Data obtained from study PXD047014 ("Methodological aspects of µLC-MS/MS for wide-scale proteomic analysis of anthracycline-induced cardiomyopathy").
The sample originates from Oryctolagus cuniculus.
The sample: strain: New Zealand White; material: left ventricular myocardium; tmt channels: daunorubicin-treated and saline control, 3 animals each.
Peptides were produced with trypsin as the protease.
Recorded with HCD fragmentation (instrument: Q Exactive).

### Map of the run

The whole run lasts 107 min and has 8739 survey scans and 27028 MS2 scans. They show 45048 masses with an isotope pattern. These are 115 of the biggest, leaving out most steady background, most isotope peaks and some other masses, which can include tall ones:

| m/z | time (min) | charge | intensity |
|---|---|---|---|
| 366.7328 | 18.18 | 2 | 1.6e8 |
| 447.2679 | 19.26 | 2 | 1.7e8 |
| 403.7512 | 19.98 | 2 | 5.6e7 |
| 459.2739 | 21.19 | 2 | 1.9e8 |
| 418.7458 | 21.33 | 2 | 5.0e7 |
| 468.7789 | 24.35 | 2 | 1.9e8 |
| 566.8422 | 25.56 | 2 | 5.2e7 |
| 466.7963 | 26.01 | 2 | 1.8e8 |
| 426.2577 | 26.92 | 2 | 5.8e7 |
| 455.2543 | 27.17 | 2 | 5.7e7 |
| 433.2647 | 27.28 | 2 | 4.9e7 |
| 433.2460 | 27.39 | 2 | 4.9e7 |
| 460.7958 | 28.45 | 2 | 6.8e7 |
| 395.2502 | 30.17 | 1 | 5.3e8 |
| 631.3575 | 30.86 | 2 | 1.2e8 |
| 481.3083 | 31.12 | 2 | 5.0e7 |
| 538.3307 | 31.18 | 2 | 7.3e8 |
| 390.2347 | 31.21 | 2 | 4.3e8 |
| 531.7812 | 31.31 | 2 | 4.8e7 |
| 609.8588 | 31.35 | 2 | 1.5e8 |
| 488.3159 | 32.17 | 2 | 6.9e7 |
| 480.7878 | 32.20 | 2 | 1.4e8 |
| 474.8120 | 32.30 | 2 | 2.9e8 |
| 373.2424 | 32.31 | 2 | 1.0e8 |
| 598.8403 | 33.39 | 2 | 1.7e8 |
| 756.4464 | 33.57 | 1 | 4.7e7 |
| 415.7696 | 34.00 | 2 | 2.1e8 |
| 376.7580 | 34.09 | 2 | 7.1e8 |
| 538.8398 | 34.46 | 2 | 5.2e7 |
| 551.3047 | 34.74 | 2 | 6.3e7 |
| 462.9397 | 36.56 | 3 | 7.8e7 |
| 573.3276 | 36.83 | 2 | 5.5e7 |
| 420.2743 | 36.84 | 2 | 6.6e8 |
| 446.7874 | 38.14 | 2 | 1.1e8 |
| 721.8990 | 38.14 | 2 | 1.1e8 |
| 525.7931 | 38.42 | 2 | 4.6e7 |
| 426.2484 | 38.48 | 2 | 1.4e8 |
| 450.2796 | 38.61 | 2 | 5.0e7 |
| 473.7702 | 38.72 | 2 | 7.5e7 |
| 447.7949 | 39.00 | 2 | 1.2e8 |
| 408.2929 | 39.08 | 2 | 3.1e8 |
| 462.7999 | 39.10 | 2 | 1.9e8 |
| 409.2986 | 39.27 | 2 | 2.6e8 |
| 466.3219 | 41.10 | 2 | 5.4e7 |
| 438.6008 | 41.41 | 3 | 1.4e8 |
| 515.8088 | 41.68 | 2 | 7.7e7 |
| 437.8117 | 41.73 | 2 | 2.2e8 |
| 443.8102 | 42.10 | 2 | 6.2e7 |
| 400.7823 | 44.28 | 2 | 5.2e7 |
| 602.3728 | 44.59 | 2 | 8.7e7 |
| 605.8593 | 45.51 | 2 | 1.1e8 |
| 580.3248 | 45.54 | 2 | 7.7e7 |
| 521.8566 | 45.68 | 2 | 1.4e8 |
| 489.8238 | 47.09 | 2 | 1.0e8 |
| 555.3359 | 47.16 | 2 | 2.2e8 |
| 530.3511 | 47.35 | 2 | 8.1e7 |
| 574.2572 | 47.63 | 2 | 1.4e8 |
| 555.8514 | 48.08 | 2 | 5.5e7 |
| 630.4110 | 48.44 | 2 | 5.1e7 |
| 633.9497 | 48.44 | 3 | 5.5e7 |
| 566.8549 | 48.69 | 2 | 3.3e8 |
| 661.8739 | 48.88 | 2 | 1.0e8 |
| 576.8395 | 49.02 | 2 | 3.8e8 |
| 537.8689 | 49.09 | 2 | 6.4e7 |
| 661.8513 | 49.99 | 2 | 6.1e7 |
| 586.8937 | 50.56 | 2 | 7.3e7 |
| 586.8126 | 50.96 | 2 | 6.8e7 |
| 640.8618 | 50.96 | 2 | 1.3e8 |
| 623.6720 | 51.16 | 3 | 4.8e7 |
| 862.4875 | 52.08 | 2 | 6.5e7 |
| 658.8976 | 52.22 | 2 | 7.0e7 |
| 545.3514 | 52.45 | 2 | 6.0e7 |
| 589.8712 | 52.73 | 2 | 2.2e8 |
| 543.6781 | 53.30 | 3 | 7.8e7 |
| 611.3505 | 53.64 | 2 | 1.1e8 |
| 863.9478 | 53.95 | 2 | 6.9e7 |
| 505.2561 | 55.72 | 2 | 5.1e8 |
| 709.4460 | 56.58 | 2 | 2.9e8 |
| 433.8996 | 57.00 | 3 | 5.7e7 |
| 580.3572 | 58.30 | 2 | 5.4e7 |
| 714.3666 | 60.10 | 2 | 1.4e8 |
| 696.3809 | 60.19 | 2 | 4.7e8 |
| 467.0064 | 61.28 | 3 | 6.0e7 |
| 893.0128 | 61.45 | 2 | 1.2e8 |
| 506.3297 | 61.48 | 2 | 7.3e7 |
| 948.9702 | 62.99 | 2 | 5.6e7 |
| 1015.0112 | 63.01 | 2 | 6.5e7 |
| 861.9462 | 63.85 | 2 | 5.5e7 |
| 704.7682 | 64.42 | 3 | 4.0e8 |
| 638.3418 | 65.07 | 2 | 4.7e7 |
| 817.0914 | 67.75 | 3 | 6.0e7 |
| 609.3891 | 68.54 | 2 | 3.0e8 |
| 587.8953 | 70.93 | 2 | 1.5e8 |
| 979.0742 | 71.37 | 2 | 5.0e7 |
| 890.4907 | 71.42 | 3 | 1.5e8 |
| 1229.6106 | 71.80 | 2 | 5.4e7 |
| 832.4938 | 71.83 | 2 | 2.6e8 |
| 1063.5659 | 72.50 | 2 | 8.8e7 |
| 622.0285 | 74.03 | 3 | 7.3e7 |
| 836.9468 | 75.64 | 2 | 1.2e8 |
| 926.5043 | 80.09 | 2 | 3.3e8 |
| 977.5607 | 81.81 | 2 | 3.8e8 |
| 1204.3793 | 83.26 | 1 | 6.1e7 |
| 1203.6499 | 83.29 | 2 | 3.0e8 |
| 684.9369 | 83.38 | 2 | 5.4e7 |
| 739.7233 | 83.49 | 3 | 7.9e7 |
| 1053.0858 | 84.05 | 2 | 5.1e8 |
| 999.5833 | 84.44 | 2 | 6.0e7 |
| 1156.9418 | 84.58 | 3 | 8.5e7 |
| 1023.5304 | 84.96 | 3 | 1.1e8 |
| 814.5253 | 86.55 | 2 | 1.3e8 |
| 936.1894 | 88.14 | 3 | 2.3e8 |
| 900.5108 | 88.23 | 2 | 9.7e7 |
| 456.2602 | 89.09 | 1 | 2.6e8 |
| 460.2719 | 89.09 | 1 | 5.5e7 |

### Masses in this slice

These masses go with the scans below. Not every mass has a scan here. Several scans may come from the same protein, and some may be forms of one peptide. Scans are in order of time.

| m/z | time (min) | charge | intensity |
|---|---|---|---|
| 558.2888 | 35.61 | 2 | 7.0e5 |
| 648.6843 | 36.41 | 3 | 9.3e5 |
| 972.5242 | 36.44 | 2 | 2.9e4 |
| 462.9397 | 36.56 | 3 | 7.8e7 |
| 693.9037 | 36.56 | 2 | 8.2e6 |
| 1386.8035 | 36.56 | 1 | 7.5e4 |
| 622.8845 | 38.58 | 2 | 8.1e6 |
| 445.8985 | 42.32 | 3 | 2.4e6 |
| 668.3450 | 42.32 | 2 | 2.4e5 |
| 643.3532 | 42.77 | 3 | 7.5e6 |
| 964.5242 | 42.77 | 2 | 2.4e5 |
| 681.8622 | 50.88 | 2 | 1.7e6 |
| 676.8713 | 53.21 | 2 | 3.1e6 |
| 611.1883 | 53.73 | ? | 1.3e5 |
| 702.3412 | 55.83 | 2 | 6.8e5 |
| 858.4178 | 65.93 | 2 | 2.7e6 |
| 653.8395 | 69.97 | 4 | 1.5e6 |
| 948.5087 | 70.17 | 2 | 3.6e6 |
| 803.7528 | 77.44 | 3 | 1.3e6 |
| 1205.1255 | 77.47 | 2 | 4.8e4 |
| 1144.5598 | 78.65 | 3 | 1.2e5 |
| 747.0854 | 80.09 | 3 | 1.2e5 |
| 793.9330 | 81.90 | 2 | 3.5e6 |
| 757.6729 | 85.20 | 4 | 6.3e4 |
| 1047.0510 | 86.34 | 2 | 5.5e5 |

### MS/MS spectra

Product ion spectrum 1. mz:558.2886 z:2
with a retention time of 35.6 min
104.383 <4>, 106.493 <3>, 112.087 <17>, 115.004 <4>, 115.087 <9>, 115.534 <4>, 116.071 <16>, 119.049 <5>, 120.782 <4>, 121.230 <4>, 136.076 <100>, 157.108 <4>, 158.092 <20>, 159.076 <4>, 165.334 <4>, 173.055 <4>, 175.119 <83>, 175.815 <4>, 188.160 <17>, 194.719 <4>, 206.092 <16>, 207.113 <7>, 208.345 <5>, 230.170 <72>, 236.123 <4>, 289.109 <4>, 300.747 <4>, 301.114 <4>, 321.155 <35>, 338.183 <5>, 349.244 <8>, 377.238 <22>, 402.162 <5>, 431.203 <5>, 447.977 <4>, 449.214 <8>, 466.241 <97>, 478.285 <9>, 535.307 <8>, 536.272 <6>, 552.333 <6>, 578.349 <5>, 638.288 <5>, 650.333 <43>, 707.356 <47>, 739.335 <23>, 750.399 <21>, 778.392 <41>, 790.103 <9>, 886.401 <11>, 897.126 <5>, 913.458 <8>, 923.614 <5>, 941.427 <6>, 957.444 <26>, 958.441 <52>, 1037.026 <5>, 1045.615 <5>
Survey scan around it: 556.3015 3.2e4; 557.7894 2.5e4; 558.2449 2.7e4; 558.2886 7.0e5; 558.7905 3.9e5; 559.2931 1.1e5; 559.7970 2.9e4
Rank 1: (tmt)-FTGDGAYR
Chance of being right: 99%
Source protein: Propionate--CoA ligase (ACSS1, G1T4S6)
Matched peaks: {"112.087": "immonium R-NH3", "136.076": "immonium Y", "157.108": "y1-H2O", "158.092": "y1-NH3", "159.076": "internal TG", "173.055": "internal GD", "175.119": "y1", "230.170": "intact tag", "301.114": "internal GDGA", "321.155": "y2-NH3", "338.183": "y2", "349.244": "a1", "377.238": "b1", "449.214": "y4-NH3", "466.241": "y4", "478.285": "b2", "535.307": "b3", "638.288": "y6", "650.333": "b4", "707.356": "b5", "739.335": "y7", "750.399": "a6", "778.392": "b6"}

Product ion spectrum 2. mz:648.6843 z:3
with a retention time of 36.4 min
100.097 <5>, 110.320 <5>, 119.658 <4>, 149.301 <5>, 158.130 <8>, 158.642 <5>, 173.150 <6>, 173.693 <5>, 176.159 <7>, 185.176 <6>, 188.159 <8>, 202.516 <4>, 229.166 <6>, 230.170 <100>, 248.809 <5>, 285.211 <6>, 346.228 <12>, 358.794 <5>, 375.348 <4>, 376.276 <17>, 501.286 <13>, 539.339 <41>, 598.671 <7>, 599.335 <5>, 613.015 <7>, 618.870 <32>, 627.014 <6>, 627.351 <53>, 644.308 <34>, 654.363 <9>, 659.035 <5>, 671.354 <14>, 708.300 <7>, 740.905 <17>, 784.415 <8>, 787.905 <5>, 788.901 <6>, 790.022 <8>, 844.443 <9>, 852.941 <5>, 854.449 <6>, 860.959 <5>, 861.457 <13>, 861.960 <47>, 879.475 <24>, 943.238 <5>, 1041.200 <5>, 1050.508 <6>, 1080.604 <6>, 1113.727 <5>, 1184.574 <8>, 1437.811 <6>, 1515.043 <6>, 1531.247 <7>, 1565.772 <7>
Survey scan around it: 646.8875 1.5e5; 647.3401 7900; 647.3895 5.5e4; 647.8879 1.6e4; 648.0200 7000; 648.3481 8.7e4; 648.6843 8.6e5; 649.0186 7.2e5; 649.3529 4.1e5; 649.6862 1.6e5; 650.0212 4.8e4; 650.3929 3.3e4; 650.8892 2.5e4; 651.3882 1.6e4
Rank 1: (tmt)-M(ox)SEDK(tmt)PQDYK(tmt)
Chance of being right: 99%
Source protein: Catenin beta 1 (CTNNB1, A0A5F9CQS0)
Matched peaks: {"230.170": "intact tag", "376.276": "y1", "539.339": "y2", "618.870": "y6(2+)", "627.351": "prec-CH4SO(3+)", "644.308": "b4-CH4SO", "654.363": "y3", "708.300": "b4", "740.905": "y8(2+)", "784.415": "y9(2+)", "861.457": "y5-H2O", "879.475": "y5"}

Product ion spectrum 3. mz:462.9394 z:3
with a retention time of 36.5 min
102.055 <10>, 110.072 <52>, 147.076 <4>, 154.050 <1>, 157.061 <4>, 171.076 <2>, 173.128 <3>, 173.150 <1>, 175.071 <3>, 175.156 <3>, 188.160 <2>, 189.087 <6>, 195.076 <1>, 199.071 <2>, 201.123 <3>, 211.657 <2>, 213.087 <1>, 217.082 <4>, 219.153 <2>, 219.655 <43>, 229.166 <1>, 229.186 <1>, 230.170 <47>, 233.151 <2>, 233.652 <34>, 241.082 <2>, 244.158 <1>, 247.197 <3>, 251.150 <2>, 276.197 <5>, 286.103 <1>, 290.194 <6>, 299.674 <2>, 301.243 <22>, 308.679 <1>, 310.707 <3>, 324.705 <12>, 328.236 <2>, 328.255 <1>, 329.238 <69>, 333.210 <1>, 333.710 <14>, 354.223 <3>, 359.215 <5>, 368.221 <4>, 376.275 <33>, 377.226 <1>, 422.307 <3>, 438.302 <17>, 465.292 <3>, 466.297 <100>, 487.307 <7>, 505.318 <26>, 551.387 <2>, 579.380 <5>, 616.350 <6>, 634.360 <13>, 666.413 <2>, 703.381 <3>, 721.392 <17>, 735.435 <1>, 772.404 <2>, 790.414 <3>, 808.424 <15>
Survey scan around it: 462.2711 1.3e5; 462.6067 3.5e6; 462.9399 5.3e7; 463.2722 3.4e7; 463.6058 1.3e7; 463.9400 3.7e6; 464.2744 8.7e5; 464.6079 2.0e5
Rank 1: (tmt)-VHLSSEEK(tmt)
Chance of being right: 99%
Source protein: Hemoglobin subunit beta-1/2 (HBB1, P02057) (or a close relative)
Matched peaks: {"102.055": "immonium E", "110.072": "immonium H", "147.076": "internal SS-CO", "157.061": "internal SS-H2O", "173.128": "internal LS-CO", "175.071": "internal SS", "189.087": "internal SE-CO", "199.071": "internal SE-H2O", "201.123": "internal LS", "217.082": "internal SE", "230.170": "intact tag", "233.652": "b2(2+)", "244.158": "y2-H2O(2+)", "251.150": "internal HL", "290.194": "b3(2+)", "301.243": "a1", "308.679": "y3-H2O(2+)", "324.705": "b4-H2O(2+)", "329.238": "b1", "333.710": "b4(2+)", "368.221": "b5-H2O(2+)", "376.275": "y1", "377.226": "b5(2+)", "438.302": "a2", "466.297": "b2", "487.307": "y2-H2O", "505.318": "y2", "551.387": "a3", "579.380": "b3", "616.350": "y3-H2O", "634.360": "y3", "666.413": "b4", "703.381": "y4-H2O", "721.392": "y4", "735.435": "b5-H2O", "790.414": "y5-H2O", "808.424": "y5"}

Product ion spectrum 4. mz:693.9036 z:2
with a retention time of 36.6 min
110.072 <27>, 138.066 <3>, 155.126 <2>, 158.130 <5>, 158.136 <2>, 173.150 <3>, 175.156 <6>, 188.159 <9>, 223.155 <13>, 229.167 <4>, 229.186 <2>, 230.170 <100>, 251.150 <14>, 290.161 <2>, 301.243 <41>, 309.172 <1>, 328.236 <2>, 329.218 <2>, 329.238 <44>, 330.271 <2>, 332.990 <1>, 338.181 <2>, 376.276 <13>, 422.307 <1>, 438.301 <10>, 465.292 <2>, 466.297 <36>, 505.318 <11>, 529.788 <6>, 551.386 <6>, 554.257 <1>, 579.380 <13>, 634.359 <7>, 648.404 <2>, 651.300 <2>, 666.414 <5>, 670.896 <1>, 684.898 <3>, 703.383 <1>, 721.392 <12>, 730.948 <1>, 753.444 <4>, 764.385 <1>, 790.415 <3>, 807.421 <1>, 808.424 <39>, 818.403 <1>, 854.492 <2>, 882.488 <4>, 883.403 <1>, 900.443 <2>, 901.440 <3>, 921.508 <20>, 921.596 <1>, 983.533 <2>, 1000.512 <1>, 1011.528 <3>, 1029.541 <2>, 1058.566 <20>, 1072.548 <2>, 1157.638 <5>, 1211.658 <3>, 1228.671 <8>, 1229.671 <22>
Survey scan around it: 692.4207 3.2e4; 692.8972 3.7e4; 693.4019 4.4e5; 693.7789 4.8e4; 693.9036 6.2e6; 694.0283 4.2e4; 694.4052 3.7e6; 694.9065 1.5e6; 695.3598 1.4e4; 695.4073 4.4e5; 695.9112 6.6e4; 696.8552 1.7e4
The same neutral mass as scan 3, in a different charge state and at about the same time. Recurring here: that scan's b2, b3, b4, y1, y2, y3, y4 and y5.
Rank 1: (tmt)-VHLSSEEK(tmt)
Chance of being right: 99%
Source protein: Hemoglobin subunit beta-1/2 (HBB1, P02057) (or a close relative)
Matched peaks: {"110.072": "immonium H", "223.155": "internal HL-CO", "230.170": "intact tag", "251.150": "internal HL", "301.243": "a1", "329.238": "b1", "338.181": "internal HLS", "376.276": "y1", "438.301": "a2", "466.297": "b2", "505.318": "y2", "529.788": "y7(2+)", "551.386": "a3", "579.380": "b3", "634.359": "y3", "648.404": "b4-H2O", "666.414": "b4", "684.898": "prec-H2O(2+)", "703.383": "y4-H2O", "721.392": "y4", "753.444": "b5", "790.415": "y5-H2O", "808.424": "y5", "854.492": "a6", "882.488": "b6", "921.508": "y6", "983.533": "a7", "1011.528": "b7", "1058.566": "y7"}

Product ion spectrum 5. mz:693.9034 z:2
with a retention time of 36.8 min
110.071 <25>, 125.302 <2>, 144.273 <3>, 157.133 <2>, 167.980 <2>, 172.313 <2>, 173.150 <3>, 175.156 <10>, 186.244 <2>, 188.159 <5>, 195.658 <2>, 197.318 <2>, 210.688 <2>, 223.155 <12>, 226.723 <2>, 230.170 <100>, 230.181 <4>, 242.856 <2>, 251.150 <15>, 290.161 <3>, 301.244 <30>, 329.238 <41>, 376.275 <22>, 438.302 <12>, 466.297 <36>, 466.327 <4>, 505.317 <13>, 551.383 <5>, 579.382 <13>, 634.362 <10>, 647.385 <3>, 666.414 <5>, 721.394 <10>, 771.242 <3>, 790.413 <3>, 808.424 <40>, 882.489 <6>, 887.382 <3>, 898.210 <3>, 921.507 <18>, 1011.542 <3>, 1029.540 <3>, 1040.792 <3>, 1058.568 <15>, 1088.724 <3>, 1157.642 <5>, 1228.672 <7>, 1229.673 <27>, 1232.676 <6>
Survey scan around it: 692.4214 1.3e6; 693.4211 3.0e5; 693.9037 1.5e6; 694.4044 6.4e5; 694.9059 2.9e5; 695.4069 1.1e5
The same precursor as scan 4 and at about the same time. The peaks in common include that scan's b6, y1, y2, y3, y4, y5, y6 and y7.
Rank 1: (tmt)-VHLSSEEK(tmt)
Chance of being right: 99%
Source protein: Hemoglobin subunit beta-1/2 (HBB1, P02057) (or a close relative)
Matched peaks: {"110.071": "immonium H", "223.155": "internal HL-CO", "230.170": "intact tag", "251.150": "internal HL", "301.244": "a1", "329.238": "b1", "376.275": "y1", "438.302": "a2", "466.297": "b2", "505.317": "y2", "551.383": "a3", "579.382": "b3", "634.362": "y3", "666.414": "b4", "721.394": "y4", "790.413": "y5-H2O", "808.424": "y5", "882.489": "b6", "921.507": "y6", "1058.568": "y7"}

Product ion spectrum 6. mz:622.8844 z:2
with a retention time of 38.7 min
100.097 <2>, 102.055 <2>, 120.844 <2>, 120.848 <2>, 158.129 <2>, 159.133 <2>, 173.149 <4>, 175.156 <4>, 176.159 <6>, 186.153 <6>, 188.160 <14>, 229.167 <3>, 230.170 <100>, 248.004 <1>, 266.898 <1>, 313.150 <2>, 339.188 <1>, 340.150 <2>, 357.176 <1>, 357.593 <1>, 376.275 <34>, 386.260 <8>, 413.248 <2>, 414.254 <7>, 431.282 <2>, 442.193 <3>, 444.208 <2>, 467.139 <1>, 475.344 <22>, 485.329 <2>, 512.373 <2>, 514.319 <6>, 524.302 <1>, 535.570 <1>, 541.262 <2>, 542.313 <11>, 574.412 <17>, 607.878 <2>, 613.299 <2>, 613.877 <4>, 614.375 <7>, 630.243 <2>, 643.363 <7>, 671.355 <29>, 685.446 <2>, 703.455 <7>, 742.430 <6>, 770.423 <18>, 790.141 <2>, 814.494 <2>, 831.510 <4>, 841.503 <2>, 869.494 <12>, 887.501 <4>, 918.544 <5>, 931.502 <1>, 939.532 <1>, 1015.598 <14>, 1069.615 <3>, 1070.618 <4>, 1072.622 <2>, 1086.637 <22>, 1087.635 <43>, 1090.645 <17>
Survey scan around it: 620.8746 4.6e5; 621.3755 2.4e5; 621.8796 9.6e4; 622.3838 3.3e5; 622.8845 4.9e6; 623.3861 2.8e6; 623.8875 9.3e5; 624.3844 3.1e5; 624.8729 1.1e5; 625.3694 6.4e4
Rank 1: (tmt)-PSQEVVK(tmt)
Chance of being right: 99%
Source protein: [histone H3]-lysine(4) N-trimethyltransferase (SMYD1, G1TCP5)
Matched peaks: {"102.055": "immonium E", "230.170": "intact tag", "357.176": "internal QEV", "376.275": "y1", "386.260": "a2", "414.254": "b2", "444.208": "internal SQEV", "475.344": "y2", "514.319": "a3", "524.302": "b3-H2O", "542.313": "b3", "574.412": "y3", "613.877": "prec-H2O(2+)", "614.375": "prec-NH3(2+)", "643.363": "a4", "671.355": "b4", "685.446": "y4-H2O", "703.455": "y4", "742.430": "a5", "770.423": "b5", "814.494": "y5-NH3", "831.510": "y5", "841.503": "a6", "869.494": "b6", "918.544": "y6"}

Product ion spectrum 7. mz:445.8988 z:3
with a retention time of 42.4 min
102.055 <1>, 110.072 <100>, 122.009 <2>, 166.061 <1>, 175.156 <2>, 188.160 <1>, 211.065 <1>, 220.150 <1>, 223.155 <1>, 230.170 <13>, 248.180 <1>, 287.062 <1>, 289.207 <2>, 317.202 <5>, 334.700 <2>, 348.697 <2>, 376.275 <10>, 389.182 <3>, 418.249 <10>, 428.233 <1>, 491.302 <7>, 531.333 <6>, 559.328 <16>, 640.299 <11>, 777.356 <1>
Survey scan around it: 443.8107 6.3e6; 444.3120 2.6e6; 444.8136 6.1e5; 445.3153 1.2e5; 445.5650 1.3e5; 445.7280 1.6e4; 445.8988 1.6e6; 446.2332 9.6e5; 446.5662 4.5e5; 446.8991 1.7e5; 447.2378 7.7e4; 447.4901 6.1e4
Rank 1: (tmt)-SELHC(mmts)DK(tmt)
Chance of being right: 99%
Source protein: Hemoglobin subunit beta-1/2 (HBB1, P02057) (or a close relative)
Matched peaks: {"102.055": "immonium E", "110.072": "immonium H", "230.170": "intact tag", "287.062": "internal HC(mmts)", "289.207": "a1", "317.202": "b1", "348.697": "b4(2+)", "376.275": "y1", "389.182": "y4(2+)", "418.249": "a2", "428.233": "b2-H2O", "491.302": "y2", "531.333": "a3", "559.328": "b3", "640.299": "y3", "777.356": "y4"}

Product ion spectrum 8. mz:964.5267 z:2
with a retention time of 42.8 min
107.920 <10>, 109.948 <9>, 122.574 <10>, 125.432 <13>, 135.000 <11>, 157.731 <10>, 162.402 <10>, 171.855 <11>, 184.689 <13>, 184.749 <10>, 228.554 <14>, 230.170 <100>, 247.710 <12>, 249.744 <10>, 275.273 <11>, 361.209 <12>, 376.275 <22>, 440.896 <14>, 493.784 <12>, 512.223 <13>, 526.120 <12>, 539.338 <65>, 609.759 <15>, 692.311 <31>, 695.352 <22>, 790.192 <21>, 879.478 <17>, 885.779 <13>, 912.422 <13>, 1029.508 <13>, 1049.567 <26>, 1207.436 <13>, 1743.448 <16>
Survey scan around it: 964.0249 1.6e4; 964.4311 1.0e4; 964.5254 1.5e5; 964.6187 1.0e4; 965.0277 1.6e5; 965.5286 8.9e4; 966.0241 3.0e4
Compared with scan 2, the neutral mass is about 15.99 Da lighter. Recurring here: scan 2's y1, y2 and y5. Shifted by that mass: that scan's b4 to 692.311.
Rank 1: (tmt)-MSEDK(tmt)PQDYK(tmt)
Chance of being right: 99%
Source protein: Catenin beta 1 (CTNNB1, A0A5F9CQS0)
Matched peaks: {"230.170": "intact tag", "361.209": "b1", "376.275": "y1", "539.338": "y2", "692.311": "b4", "695.352": "b8(2+)", "879.478": "y5", "1049.567": "b5"}

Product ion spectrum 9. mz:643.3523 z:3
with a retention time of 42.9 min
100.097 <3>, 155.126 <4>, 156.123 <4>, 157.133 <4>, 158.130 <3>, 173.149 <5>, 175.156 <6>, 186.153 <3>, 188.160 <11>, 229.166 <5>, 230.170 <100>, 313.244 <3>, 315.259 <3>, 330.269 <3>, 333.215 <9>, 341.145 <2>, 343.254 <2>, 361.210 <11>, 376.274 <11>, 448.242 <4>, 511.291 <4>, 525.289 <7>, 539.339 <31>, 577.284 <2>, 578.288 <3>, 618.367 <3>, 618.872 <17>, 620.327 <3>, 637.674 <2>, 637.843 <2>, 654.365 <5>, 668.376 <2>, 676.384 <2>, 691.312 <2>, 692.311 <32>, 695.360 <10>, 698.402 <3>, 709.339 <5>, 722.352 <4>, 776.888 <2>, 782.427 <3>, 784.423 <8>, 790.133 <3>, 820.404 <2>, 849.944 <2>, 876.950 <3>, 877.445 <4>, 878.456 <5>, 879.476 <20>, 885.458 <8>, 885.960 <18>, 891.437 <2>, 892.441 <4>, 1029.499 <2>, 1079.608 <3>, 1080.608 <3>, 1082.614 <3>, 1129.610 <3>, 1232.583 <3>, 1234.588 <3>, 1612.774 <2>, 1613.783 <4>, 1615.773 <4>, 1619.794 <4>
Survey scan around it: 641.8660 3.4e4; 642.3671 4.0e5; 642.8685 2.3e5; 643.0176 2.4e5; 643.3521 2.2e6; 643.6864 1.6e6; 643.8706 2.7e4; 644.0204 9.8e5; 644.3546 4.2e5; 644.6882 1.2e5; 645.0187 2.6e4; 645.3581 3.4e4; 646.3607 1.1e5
Same neutral mass as scan 8, in a different charge state and at about the same time. Recurring here: scan 8's b1, b4, b8(2+), y1, y2 and y5.
Rank 1: (tmt)-MSEDK(tmt)PQDYK(tmt)
Chance of being right: 99%
Source protein: Catenin beta 1 (CTNNB1, A0A5F9CQS0)
Matched peaks: {"230.170": "intact tag", "333.215": "a1", "341.145": "internal PQD", "361.210": "b1", "376.274": "y1", "448.242": "b2", "525.289": "b5(2+)", "539.339": "y2", "577.284": "b3", "618.872": "y6(2+)", "637.674": "prec-NH3(3+)", "637.843": "b7(2+)", "654.365": "y3", "676.384": "y7(2+)", "692.311": "b4", "695.360": "b8(2+)", "698.402": "internal DK(tmt)PQ", "776.888": "b9(2+)", "782.427": "y4", "784.423": "y9(2+)", "879.476": "y5"}

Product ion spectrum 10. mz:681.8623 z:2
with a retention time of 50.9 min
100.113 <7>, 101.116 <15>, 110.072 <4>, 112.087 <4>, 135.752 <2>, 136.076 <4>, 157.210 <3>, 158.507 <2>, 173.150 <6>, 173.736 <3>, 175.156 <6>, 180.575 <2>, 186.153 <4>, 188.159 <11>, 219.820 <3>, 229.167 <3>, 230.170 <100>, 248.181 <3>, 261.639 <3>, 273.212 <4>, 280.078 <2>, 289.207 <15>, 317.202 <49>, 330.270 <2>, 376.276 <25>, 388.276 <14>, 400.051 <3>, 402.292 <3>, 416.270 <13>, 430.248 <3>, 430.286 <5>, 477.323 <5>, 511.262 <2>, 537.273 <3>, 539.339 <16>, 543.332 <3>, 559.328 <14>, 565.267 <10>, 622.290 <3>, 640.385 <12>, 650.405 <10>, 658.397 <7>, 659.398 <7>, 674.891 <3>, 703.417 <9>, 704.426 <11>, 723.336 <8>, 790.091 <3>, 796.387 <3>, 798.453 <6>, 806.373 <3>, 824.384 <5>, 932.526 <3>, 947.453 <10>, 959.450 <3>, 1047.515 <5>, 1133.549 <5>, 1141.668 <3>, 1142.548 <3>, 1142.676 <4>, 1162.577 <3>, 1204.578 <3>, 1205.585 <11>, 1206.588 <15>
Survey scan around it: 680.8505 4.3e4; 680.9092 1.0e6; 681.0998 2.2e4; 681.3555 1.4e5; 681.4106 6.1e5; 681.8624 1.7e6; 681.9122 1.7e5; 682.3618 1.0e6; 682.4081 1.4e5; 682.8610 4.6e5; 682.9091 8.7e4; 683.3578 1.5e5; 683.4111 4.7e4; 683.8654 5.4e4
Rank 1: (tmt)-SVC(mmts)GTTYK(tmt)
Chance of being right: 99%
Source protein: Cell cycle associated protein 1 (CAPRIN1, G1U636)
Matched peaks: {"136.076": "immonium Y", "230.170": "intact tag", "289.207": "a1", "317.202": "b1", "376.276": "y1", "388.276": "a2", "416.270": "b2", "537.273": "a3", "539.339": "y2", "565.267": "b3", "622.290": "b4", "640.385": "y3", "723.336": "b5", "796.387": "a6", "798.453": "y5", "806.373": "b6-H2O", "824.384": "b6", "947.453": "y6"}

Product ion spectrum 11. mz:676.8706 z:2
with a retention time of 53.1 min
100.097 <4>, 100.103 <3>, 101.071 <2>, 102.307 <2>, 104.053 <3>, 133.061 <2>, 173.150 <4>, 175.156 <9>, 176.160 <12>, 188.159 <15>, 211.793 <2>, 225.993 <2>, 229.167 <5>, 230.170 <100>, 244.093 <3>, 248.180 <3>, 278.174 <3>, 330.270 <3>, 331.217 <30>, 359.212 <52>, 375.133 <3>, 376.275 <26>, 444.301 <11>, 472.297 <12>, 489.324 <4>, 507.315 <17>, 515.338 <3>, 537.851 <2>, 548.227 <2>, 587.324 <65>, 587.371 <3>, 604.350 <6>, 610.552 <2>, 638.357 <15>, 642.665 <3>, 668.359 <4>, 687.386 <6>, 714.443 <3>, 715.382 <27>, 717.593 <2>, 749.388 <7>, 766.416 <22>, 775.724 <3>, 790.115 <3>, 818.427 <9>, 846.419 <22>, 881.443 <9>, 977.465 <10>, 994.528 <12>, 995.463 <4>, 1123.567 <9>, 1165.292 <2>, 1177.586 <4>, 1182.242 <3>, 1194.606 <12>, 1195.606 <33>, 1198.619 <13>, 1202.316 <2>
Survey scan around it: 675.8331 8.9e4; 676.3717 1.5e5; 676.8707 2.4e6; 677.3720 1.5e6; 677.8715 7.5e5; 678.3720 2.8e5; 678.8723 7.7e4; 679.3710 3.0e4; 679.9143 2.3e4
Rank 1: (tmt)-EIDQMMK(tmt)
Chance of being right: 99%
Source protein: Laminin subunit alpha-2 (LAMA2, G1SX80)
Matched peaks: {"101.071": "immonium Q", "104.053": "immonium M", "230.170": "intact tag", "244.093": "internal DQ", "331.217": "a1", "359.212": "b1", "375.133": "internal DQM", "376.275": "y1", "444.301": "a2", "472.297": "b2", "507.315": "y2", "587.324": "b3", "638.357": "y3", "668.359": "prec-NH3(2+)", "687.386": "a4", "715.382": "b4", "749.388": "y4-NH3", "766.416": "y4", "818.427": "a5", "846.419": "b5", "881.443": "y5", "977.465": "b6", "994.528": "y6"}

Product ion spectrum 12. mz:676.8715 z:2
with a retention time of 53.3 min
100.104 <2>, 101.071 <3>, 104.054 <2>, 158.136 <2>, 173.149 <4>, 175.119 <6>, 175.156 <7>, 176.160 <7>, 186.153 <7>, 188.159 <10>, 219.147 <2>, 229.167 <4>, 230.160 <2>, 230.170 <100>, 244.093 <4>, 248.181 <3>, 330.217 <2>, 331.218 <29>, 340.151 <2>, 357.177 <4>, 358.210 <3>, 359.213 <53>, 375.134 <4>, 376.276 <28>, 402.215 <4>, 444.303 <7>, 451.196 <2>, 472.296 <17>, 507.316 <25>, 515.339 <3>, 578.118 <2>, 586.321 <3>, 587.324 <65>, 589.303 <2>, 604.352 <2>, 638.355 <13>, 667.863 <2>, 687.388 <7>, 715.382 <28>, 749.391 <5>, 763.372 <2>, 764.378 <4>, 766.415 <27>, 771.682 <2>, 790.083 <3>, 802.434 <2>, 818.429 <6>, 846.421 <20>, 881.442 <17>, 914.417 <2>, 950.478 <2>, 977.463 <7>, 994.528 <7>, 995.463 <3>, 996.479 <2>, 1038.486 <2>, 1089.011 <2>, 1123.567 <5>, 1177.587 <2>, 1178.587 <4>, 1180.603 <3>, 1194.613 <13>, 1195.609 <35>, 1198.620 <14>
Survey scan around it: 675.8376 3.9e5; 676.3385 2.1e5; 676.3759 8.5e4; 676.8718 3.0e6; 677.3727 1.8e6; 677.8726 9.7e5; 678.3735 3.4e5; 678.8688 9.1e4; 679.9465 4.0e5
The same precursor as scan 11 and at about the same time. Shared peaks include scan 11's b5, b6, y1, y2, y3, y4, y5 and y6.
Rank 1: (tmt)-EIDQMMK(tmt)
Chance of being right: 99%
Source protein: Laminin subunit alpha-2 (LAMA2, G1SX80)
Matched peaks: {"101.071": "immonium Q", "104.054": "immonium M", "230.170": "intact tag", "244.093": "internal DQ", "331.218": "a1", "357.177": "internal IDQ", "359.213": "b1", "375.134": "internal DQM", "376.276": "y1", "444.303": "a2", "472.296": "b2", "507.316": "y2", "587.324": "b3", "638.355": "y3", "667.863": "prec-H2O(2+)", "687.388": "a4", "715.382": "b4", "749.391": "y4-NH3", "766.415": "y4", "818.429": "a5", "846.421": "b5", "881.442": "y5", "977.463": "b6", "994.528": "y6"}

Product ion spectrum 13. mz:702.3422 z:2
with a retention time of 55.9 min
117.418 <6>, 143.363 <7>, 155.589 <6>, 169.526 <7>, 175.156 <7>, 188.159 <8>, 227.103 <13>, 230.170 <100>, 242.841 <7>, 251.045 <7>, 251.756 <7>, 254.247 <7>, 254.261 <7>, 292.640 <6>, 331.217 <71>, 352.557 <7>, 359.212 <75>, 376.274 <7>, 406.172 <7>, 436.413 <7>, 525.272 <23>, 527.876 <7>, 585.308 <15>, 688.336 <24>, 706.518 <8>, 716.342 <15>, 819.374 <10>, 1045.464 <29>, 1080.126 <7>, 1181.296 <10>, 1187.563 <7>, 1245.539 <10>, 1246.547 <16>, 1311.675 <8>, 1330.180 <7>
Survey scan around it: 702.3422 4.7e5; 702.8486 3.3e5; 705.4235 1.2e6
Rank 1: (tmt)-EPEMYC(mmts)K(tmt)
Chance of being right: 99%
Source protein: Laminin subunit alpha-2 (LAMA2, G1SX80)
Matched peaks: {"227.103": "internal PE", "230.170": "intact tag", "331.217": "a1", "359.212": "b1", "376.274": "y1", "525.272": "y2", "585.308": "b3", "688.336": "y3", "716.342": "b4", "819.374": "y4", "1045.464": "y6"}

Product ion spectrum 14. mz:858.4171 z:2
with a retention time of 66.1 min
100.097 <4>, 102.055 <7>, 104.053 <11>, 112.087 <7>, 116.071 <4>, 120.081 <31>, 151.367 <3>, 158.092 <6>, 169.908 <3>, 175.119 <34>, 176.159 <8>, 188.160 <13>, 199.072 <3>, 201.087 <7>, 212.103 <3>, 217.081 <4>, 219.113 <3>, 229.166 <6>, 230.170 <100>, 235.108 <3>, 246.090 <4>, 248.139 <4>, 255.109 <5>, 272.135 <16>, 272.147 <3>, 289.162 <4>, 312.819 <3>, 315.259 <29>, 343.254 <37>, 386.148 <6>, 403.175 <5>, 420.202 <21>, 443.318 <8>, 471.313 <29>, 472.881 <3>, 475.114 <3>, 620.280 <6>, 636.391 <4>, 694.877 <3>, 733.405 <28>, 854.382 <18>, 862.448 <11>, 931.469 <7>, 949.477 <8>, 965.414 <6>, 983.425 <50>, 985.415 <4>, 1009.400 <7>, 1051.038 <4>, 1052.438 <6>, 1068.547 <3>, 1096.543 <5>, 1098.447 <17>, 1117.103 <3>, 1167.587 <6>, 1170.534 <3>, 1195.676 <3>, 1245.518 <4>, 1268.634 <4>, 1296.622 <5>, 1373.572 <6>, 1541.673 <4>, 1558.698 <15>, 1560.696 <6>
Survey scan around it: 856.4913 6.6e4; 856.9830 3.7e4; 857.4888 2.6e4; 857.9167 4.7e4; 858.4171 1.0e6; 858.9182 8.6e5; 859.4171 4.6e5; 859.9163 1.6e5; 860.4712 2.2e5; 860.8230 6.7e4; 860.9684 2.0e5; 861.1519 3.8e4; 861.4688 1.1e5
Rank 1: (tmt)-IQFN(deam)ESFAEMNR
Chance of being right: 99%
Source protein: Cytochrome c oxidase subunit 4 isoform 1, mitochondrial (COX4I1, Q9TTT8)
Matched peaks: {"102.055": "immonium E", "104.053": "immonium M", "112.087": "immonium R-NH3", "120.081": "immonium F", "158.092": "y1-NH3", "175.119": "y1", "199.072": "internal ES-H2O", "201.087": "internal AE", "217.081": "internal ES", "219.113": "internal FA", "230.170": "intact tag", "235.108": "internal SF", "246.090": "internal MN", "272.135": "y2-NH3", "289.162": "y2", "315.259": "a1", "343.254": "b1", "403.175": "y3-NH3", "420.202": "y3", "443.318": "a2", "471.313": "b2", "620.280": "y5", "733.405": "b4", "854.382": "y7", "862.448": "b5", "931.469": "b6-H2O", "949.477": "b6", "965.414": "y8-H2O", "983.425": "y8", "1068.547": "a7", "1096.543": "b7", "1098.447": "y9", "1167.587": "b8", "1245.518": "y10", "1268.634": "a9", "1296.622": "b9", "1373.572": "y11"}

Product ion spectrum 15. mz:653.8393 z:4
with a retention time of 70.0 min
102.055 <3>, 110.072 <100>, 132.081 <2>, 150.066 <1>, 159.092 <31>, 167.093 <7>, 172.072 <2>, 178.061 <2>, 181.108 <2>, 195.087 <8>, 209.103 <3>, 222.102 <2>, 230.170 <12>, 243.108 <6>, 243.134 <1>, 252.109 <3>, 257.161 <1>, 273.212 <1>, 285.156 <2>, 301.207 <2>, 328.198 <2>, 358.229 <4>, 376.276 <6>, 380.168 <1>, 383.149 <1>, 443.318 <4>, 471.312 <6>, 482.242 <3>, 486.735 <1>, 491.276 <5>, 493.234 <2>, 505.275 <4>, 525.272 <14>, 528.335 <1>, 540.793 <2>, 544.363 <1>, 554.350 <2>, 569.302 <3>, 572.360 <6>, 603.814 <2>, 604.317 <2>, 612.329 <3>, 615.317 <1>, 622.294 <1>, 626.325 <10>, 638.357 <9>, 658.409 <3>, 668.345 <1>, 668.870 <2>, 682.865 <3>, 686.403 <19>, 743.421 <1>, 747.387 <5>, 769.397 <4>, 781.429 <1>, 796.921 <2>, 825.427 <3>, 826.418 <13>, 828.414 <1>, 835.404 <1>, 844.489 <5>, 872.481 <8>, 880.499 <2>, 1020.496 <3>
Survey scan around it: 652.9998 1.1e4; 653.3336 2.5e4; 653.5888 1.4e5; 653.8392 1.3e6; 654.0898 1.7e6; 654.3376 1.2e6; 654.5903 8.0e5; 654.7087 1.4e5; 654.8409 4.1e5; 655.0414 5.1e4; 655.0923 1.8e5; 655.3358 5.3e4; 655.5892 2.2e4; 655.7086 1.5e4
Rank 1: (tmt)-AGLTNWHAGNIEVGHGMIC(mmts)K(tmt)
Chance of being right: 99%
Source protein: [histone H3]-lysine(4) N-trimethyltransferase (SMYD1, G1TCP5)
Matched peaks: {"102.055": "immonium E", "110.072": "immonium H", "159.092": "immonium W", "167.093": "internal GH-CO", "172.072": "internal GN", "181.108": "internal HA-CO", "195.087": "internal GH", "209.103": "internal HA", "230.170": "intact tag", "243.108": "internal AGN", "243.134": "internal IE", "252.109": "internal GHG", "273.212": "a1", "285.156": "internal GNI", "301.207": "b1", "358.229": "b2", "376.276": "y1", "380.168": "internal HAGN", "383.149": "internal GHGM", "443.318": "a3", "471.312": "b3", "482.242": "y6(2+)", "505.275": "b7(2+)", "525.272": "y2", "540.793": "b8(2+)", "544.363": "a4", "554.350": "b4-H2O", "569.302": "b9(2+)", "572.360": "b4", "615.317": "b16(3+)", "626.325": "b10(2+)", "638.357": "y3", "658.409": "a5", "682.865": "b11(2+)", "686.403": "b5", "747.387": "b12(2+)", "769.397": "y4", "796.921": "b13(2+)", "825.427": "b14(2+)", "826.418": "y5", "844.489": "a6", "872.481": "b6", "1020.496": "y7"}

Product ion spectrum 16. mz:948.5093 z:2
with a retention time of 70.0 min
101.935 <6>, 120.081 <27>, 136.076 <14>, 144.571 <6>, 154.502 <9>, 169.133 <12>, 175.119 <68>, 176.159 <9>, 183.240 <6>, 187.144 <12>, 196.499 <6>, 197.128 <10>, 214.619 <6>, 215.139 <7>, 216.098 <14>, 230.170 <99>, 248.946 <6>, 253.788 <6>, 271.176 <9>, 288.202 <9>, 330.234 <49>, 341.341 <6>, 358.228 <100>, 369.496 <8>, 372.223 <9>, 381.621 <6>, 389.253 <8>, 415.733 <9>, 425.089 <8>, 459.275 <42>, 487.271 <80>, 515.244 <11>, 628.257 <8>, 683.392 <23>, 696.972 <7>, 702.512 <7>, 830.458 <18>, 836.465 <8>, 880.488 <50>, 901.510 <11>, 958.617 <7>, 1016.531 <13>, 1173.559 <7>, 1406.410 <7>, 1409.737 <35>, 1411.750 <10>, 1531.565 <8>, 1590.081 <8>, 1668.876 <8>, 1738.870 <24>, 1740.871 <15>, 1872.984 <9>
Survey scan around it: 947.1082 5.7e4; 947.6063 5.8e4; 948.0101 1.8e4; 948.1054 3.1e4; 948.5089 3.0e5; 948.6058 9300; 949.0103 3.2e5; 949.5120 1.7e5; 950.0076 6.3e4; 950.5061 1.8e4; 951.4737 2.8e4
Rank 1: (tmt)-QEPVFADTNLYTLR
Chance of being right: 99%
Source protein: [histone H3]-lysine(4) N-trimethyltransferase (SMYD1, G1TCP5)
Matched peaks: {"120.081": "immonium F", "136.076": "immonium Y", "169.133": "internal PV-CO", "175.119": "y1", "187.144": "internal TL-CO", "197.128": "internal PV", "215.139": "internal TL", "216.098": "internal TN", "230.170": "intact tag", "271.176": "y2-NH3", "288.202": "y2", "330.234": "a1", "358.228": "b1", "372.223": "y3-NH3", "389.253": "y3", "459.275": "a2", "487.271": "b2", "683.392": "b4", "830.458": "b5", "880.488": "y7", "1016.531": "b7", "1409.737": "y12"}

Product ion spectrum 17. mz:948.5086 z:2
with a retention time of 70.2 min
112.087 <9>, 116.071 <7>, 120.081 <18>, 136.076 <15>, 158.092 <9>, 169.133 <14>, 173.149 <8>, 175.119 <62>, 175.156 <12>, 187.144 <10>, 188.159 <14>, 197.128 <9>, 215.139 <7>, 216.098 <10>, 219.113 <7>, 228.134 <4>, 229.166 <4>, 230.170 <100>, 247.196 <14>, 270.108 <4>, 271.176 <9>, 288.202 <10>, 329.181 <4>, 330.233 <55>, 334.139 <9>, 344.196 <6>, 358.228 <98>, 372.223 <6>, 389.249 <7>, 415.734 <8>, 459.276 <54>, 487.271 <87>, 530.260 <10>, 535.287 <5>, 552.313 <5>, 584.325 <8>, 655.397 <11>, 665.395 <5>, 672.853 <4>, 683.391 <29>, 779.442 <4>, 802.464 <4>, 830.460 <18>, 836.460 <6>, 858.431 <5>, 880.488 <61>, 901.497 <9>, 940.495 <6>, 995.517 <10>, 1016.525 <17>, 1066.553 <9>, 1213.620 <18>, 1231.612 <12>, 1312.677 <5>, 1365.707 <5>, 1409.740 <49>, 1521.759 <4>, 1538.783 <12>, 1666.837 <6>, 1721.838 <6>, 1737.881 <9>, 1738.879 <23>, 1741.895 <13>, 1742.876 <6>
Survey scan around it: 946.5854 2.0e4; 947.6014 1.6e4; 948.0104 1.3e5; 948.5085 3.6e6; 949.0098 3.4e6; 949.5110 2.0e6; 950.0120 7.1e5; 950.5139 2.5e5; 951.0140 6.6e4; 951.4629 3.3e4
The same precursor as scan 16 and at about the same time. The peaks in common include that scan's b4, b5, b7, y1, y2, y3, y7 and y12.
Rank 1: (tmt)-QEPVFADTNLYTLR
Chance of being right: 99%
Source protein: [histone H3]-lysine(4) N-trimethyltransferase (SMYD1, G1TCP5)
Matched peaks: {"112.087": "immonium R-NH3", "120.081": "immonium F", "136.076": "immonium Y", "158.092": "y1-NH3", "169.133": "internal PV-CO", "175.119": "y1", "187.144": "internal TL-CO", "197.128": "internal PV", "215.139": "internal TL", "216.098": "internal TN", "219.113": "internal FA", "228.134": "internal NL", "230.170": "intact tag", "271.176": "y2-NH3", "288.202": "y2", "329.181": "internal TNL", "330.233": "a1", "334.139": "internal FAD", "344.196": "internal PVF", "358.228": "b1", "372.223": "y3-NH3", "389.249": "y3", "459.276": "a2", "487.271": "b2", "530.260": "internal PVFAD", "535.287": "y4-NH3", "552.313": "y4", "584.325": "b3", "655.397": "a4", "665.395": "y5", "683.391": "b4", "779.442": "y6", "802.464": "a5", "830.460": "b5", "880.488": "y7", "901.497": "b6", "995.517": "y8", "1016.525": "b7", "1066.553": "y9", "1213.620": "y10", "1231.612": "b9", "1312.677": "y11", "1409.740": "y12", "1521.759": "y13-NH3", "1538.783": "y13"}

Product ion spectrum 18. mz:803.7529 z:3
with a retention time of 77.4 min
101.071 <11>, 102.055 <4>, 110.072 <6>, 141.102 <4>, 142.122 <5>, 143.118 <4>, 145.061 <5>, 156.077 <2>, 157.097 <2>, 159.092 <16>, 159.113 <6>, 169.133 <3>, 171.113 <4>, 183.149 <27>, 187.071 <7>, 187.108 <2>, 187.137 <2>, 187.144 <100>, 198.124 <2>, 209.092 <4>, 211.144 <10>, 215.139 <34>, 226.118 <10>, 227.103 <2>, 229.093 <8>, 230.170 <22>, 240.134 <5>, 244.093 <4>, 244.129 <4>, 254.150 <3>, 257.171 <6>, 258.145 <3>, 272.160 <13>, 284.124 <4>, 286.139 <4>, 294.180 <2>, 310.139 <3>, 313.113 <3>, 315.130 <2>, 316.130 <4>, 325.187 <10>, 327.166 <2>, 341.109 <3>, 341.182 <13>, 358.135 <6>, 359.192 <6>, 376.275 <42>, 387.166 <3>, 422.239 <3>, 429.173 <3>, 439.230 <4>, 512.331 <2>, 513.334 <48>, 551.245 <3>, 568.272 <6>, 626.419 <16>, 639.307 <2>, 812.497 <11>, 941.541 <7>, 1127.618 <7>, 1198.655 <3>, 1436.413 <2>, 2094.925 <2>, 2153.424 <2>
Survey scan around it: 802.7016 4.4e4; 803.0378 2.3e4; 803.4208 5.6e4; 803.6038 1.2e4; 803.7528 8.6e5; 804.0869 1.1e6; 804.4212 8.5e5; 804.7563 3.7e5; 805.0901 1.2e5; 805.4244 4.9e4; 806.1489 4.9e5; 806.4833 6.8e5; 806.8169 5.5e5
Rank 1: TLGSVGEPINNEAWEWLHK(tmt)
Chance of being right: 99%
Source protein: Propionate--CoA ligase (ACSS1, G1T4S6)
Matched peaks: {"102.055": "immonium E", "110.072": "immonium H", "143.118": "internal LG-CO", "145.061": "internal GS", "157.097": "internal VG", "159.092": "immonium W", "159.113": "internal SV-CO", "171.113": "internal LG", "183.149": "internal PI-CO", "187.071": "internal GE", "187.108": "internal SV", "187.144": "a2", "209.092": "internal EP-H2O", "211.144": "internal PI", "215.139": "b2", "226.118": "internal GSV-H2O", "227.103": "internal EP", "229.093": "internal NN", "230.170": "intact tag", "240.134": "internal LGS-H2O", "244.093": "internal NE", "244.129": "internal GSV", "254.150": "b3-H2O", "257.171": "y2(2+)", "258.145": "internal LGS", "272.160": "b3", "284.124": "internal GEP", "286.139": "internal VGE", "315.130": "internal NEA", "316.130": "internal WE", "325.187": "internal PIN", "341.182": "b4-H2O", "358.135": "internal NNE", "359.192": "b4", "376.275": "y1", "387.166": "internal EAW", "429.173": "internal NNEA", "439.230": "internal PINN", "513.334": "y2", "568.272": "internal PINNE", "626.419": "y3", "639.307": "internal PINNEA", "812.497": "y4", "941.541": "y5", "1127.618": "y6", "1198.655": "y7"}

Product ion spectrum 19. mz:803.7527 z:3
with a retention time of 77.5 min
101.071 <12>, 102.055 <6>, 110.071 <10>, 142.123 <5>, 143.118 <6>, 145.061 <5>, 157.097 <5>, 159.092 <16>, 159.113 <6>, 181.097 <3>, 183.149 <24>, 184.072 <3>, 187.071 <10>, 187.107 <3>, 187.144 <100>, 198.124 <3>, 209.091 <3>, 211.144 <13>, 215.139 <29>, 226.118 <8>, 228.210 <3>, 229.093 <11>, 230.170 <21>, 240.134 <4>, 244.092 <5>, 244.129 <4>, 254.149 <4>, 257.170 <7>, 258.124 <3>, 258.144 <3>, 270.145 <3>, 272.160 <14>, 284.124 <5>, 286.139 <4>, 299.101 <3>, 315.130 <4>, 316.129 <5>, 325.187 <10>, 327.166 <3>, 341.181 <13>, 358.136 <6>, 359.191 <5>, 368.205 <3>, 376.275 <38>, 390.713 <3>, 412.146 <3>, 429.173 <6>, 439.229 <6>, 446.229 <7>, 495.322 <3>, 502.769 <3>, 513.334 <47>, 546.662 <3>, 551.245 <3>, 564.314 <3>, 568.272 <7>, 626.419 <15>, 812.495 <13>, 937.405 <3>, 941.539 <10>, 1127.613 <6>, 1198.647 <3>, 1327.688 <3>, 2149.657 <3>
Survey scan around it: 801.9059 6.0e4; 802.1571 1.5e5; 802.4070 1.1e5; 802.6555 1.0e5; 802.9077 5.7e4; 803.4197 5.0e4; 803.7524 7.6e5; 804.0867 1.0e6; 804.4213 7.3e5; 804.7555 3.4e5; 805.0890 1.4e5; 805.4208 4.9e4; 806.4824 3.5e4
Same precursor as scan 18 and at about the same time. Shared peaks include that scan's y1, y2, y2(2+), y3, y4, y5, y6 and y7.
Rank 1: TLGSVGEPINNEAWEWLHK(tmt)
Chance of being right: 99%
Source protein: Propionate--CoA ligase (ACSS1, G1T4S6)
Matched peaks: {"102.055": "immonium E", "110.071": "immonium H", "145.061": "internal GS", "157.097": "internal VG", "159.092": "immonium W", "159.113": "internal SV-CO", "183.149": "internal PI-CO", "187.071": "internal GE", "187.107": "internal SV", "187.144": "a2", "211.144": "internal PI", "215.139": "b2", "226.118": "internal GSV-H2O", "229.093": "internal NN", "230.170": "intact tag", "240.134": "internal LGS-H2O", "244.092": "internal NE", "244.129": "internal GSV", "254.149": "b3-H2O", "257.170": "y2(2+)", "258.124": "internal AW", "258.144": "internal LGS", "272.160": "b3", "284.124": "internal GEP", "286.139": "internal VGE", "315.130": "internal NEA", "316.129": "internal WE", "325.187": "internal PIN", "341.181": "b4-H2O", "358.136": "internal NNE", "359.191": "b4", "376.275": "y1", "429.173": "internal NNEA", "439.229": "internal PINN", "495.322": "y2-H2O", "513.334": "y2", "564.314": "y6(2+)", "568.272": "internal PINNE", "626.419": "y3", "812.495": "y4", "941.539": "y5", "1127.613": "y6", "1198.647": "y7", "1327.688": "y8"}

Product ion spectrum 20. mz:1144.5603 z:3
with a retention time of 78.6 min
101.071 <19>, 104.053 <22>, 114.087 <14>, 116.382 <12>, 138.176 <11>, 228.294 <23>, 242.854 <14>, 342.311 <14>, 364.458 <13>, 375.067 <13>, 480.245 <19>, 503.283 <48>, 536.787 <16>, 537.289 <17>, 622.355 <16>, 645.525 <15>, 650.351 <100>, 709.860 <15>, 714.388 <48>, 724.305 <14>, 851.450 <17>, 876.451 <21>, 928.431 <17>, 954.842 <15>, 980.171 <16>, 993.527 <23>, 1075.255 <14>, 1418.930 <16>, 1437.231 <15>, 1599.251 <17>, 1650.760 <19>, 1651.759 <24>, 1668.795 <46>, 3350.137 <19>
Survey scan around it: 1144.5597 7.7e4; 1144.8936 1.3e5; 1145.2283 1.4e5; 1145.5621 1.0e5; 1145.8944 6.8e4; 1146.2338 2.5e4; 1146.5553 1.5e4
Rank 1: (tmt)-AAMFPETLDEGMQIPSTQFDAAHPTNVQR
Chance of being right: 90%
Source protein: Catenin beta 1 (CTNNB1, A0A5F9CQS0)
Matched peaks: {"101.071": "immonium Q", "104.053": "immonium M", "503.283": "b3", "622.355": "a4", "650.351": "b4", "714.388": "y6", "851.450": "y7", "876.451": "b6", "993.527": "y9", "1650.760": "b13", "1651.759": "y15-NH3", "1668.795": "y15"}

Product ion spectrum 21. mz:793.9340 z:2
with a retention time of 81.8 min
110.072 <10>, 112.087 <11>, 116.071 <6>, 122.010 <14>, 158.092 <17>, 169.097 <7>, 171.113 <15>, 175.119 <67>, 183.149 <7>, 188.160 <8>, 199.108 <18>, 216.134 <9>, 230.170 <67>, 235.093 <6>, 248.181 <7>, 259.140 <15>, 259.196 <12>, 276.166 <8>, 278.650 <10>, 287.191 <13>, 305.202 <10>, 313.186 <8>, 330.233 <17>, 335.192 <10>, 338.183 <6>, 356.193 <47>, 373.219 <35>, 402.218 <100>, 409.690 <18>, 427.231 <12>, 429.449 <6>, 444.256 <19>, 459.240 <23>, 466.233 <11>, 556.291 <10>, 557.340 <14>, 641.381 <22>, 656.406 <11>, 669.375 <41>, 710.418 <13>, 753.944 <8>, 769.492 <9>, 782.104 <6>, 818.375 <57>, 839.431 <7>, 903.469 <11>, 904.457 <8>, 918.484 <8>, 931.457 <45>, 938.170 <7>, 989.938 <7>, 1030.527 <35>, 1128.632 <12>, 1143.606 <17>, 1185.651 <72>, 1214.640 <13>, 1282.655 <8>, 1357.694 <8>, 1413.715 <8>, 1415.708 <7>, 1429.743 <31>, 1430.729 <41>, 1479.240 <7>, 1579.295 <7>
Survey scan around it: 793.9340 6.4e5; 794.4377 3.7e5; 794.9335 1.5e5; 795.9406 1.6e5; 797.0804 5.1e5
Rank 1: (tmt)-GDGPIC(mmts)LVLAPTR
Chance of being right: 99%
Source protein: RNA helicase (DDX17, G1SMY1)
Matched peaks: {"112.087": "immonium R-NH3", "158.092": "y1-NH3", "169.097": "internal AP", "171.113": "internal PT-CO", "175.119": "y1", "199.108": "internal PT", "230.170": "intact tag", "259.140": "y2-NH3", "259.196": "a1", "276.166": "y2", "287.191": "b1", "356.193": "y3-NH3", "373.219": "y3", "402.218": "b2", "427.231": "y4-NH3", "444.256": "y4", "459.240": "b3", "556.291": "b4", "557.340": "y5", "641.381": "a5", "656.406": "y6", "669.375": "b5", "769.492": "y7", "818.375": "b6", "918.484": "y8", "931.457": "b7", "1030.527": "b8", "1128.632": "y10", "1143.606": "b9", "1185.651": "y11", "1214.640": "b10", "1282.655": "y12-H2O"}

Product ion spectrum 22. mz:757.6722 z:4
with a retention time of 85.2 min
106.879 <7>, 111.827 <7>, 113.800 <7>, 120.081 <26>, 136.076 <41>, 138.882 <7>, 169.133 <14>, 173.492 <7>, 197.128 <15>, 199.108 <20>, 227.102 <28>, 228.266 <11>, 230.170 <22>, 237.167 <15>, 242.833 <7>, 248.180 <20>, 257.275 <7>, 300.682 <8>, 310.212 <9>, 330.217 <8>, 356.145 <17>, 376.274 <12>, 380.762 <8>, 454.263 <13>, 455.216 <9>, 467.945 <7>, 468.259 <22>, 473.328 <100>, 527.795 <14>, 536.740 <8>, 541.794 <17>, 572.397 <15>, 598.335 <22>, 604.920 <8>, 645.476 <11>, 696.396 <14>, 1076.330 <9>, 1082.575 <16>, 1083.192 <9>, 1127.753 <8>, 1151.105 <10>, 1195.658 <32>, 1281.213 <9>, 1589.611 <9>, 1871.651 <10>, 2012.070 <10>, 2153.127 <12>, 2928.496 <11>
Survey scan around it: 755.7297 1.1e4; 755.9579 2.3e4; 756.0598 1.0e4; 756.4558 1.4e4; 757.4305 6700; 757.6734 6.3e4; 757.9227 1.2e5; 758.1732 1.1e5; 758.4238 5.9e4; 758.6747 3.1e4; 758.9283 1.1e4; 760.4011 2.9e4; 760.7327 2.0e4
Rank 1: (tmt)-QLEASEK(tmt)QMMVVC(mmts)K(tmt)ESPK(tmt)
Chance of being right: 60%
Source protein: Formin 1 (FMN1, G1SPA4), if the peptide is right
Matched peaks: {"230.170": "intact tag", "237.167": "y2(2+)", "376.274": "y1", "473.328": "y2", "598.335": "y6(2+)", "1195.658": "y6"}

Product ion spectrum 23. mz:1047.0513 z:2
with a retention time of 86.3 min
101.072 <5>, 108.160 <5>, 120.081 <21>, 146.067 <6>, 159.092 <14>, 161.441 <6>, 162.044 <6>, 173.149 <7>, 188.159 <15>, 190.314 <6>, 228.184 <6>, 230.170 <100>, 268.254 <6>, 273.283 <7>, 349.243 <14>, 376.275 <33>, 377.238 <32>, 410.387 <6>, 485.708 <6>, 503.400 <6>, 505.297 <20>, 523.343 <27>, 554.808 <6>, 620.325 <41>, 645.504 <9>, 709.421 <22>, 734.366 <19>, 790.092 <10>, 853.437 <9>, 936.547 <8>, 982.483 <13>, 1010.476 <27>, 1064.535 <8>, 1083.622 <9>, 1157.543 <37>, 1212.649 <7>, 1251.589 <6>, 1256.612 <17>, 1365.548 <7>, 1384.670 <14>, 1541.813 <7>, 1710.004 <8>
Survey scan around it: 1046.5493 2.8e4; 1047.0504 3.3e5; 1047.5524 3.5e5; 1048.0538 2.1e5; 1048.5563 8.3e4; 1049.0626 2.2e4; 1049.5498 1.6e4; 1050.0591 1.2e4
Rank 1: (tmt)-FQDNFEFVQWFK(tmt)
Chance of being right: 99%
Source protein: Microtubule-associated protein RP/EB family member 1 (MAPRE1, G1U949)
Matched peaks: {"101.072": "immonium Q", "120.081": "immonium F", "159.092": "immonium W", "230.170": "intact tag", "349.243": "a1", "376.275": "y1", "377.238": "b1", "505.297": "b2", "523.343": "y2", "620.325": "b3", "709.421": "y3", "734.366": "b4", "936.547": "y5", "982.483": "a6", "1010.476": "b6", "1083.622": "y6", "1157.543": "b7", "1212.649": "y7", "1256.612": "b8", "1384.670": "b9"}

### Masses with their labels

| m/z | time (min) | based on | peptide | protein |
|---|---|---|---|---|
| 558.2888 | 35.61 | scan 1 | (tmt)-FTGDGAYR | ACSS1 |
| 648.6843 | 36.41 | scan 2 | (tmt)-M(ox)SEDK(tmt)PQDYK(tmt) | CTNNB1 |
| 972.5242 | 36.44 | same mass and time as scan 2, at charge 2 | (tmt)-M(ox)SEDK(tmt)PQDYK(tmt) | CTNNB1 |
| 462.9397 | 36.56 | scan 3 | (tmt)-VHLSSEEK(tmt) | HBB1 (or a close relative) |
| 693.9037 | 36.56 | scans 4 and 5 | (tmt)-VHLSSEEK(tmt) | HBB1 (or a close relative) |
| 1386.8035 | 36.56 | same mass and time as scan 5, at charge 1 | (tmt)-VHLSSEEK(tmt) | HBB1 (or a close relative) |
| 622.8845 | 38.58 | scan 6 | (tmt)-PSQEVVK(tmt) | SMYD1 |
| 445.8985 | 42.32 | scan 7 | (tmt)-SELHC(mmts)DK(tmt) | HBB1 (or a close relative) |
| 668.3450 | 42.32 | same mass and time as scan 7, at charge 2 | (tmt)-SELHC(mmts)DK(tmt) | HBB1 (or a close relative) |
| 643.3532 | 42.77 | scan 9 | (tmt)-MSEDK(tmt)PQDYK(tmt) | CTNNB1 |
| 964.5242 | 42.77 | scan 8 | (tmt)-MSEDK(tmt)PQDYK(tmt) | CTNNB1 |
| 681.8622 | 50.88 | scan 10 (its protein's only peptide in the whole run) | (tmt)-SVC(mmts)GTTYK(tmt) | CAPRIN1 (rests on one peptide) |
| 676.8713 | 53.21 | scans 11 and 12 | (tmt)-EIDQMMK(tmt) | LAMA2 |
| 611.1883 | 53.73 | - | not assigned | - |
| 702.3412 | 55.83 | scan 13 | (tmt)-EPEMYC(mmts)K(tmt) | LAMA2 |
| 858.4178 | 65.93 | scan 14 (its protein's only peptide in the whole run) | (tmt)-IQFN(deam)ESFAEMNR | COX4I1 (rests on one peptide) |
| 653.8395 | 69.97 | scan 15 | (tmt)-AGLTNWHAGNIEVGHGMIC(mmts)K(tmt) | SMYD1 |
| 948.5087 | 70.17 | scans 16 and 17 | (tmt)-QEPVFADTNLYTLR | SMYD1 |
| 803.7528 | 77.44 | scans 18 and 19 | TLGSVGEPINNEAWEWLHK(tmt) | ACSS1 |
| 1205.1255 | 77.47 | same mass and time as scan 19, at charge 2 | TLGSVGEPINNEAWEWLHK(tmt) | ACSS1 |
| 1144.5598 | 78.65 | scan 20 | (tmt)-AAMFPETLDEGMQIPSTQFDAAHPTNVQR | CTNNB1 |
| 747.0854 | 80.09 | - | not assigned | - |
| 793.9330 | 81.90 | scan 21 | (tmt)-GDGPIC(mmts)LVLAPTR | DDX17 |
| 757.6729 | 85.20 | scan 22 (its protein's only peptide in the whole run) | (tmt)-QLEASEK(tmt)QMMVVC(mmts)K(tmt)ESPK(tmt) (uncertain) | FMN1, if the peptide is right (rests on one peptide) |
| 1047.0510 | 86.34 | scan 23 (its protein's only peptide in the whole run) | (tmt)-FQDNFEFVQWFK(tmt) | MAPRE1 (rests on one peptide) |

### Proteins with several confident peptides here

- Scans 1, 18 and 19: 2 peptides of Propionate--CoA ligase (ACSS1, G1T4S6). These scans cover residues 354-372 and 472-479 of its 631 residues.
- Scans 2, 8, 9 and 20: 2 peptides of Catenin beta 1 (CTNNB1, A0A5F9CQS0). These scans cover residues 96-124 and 662-671 of its 720 residues.
- Scans 3, 4, 5 and 7: 2 peptides of Hemoglobin subunit beta-1/2 (HBB1, P02057). These scans cover residues 2-9 and 90-96 of its 147 residues. 1 of the peptides could also come from a close relative.
- Scans 6, 15, 16 and 17: 3 peptides of [histone H3]-lysine(4) N-trimethyltransferase (SMYD1, G1TCP5). These scans cover residues 297-303, 339-352 and 399-418 of its 490 residues.
- Scans 11, 12 and 13: 2 peptides of Laminin subunit alpha-2 (LAMA2, G1SX80). These scans cover residues 66-72 and 1724-1730 of its 3126 residues.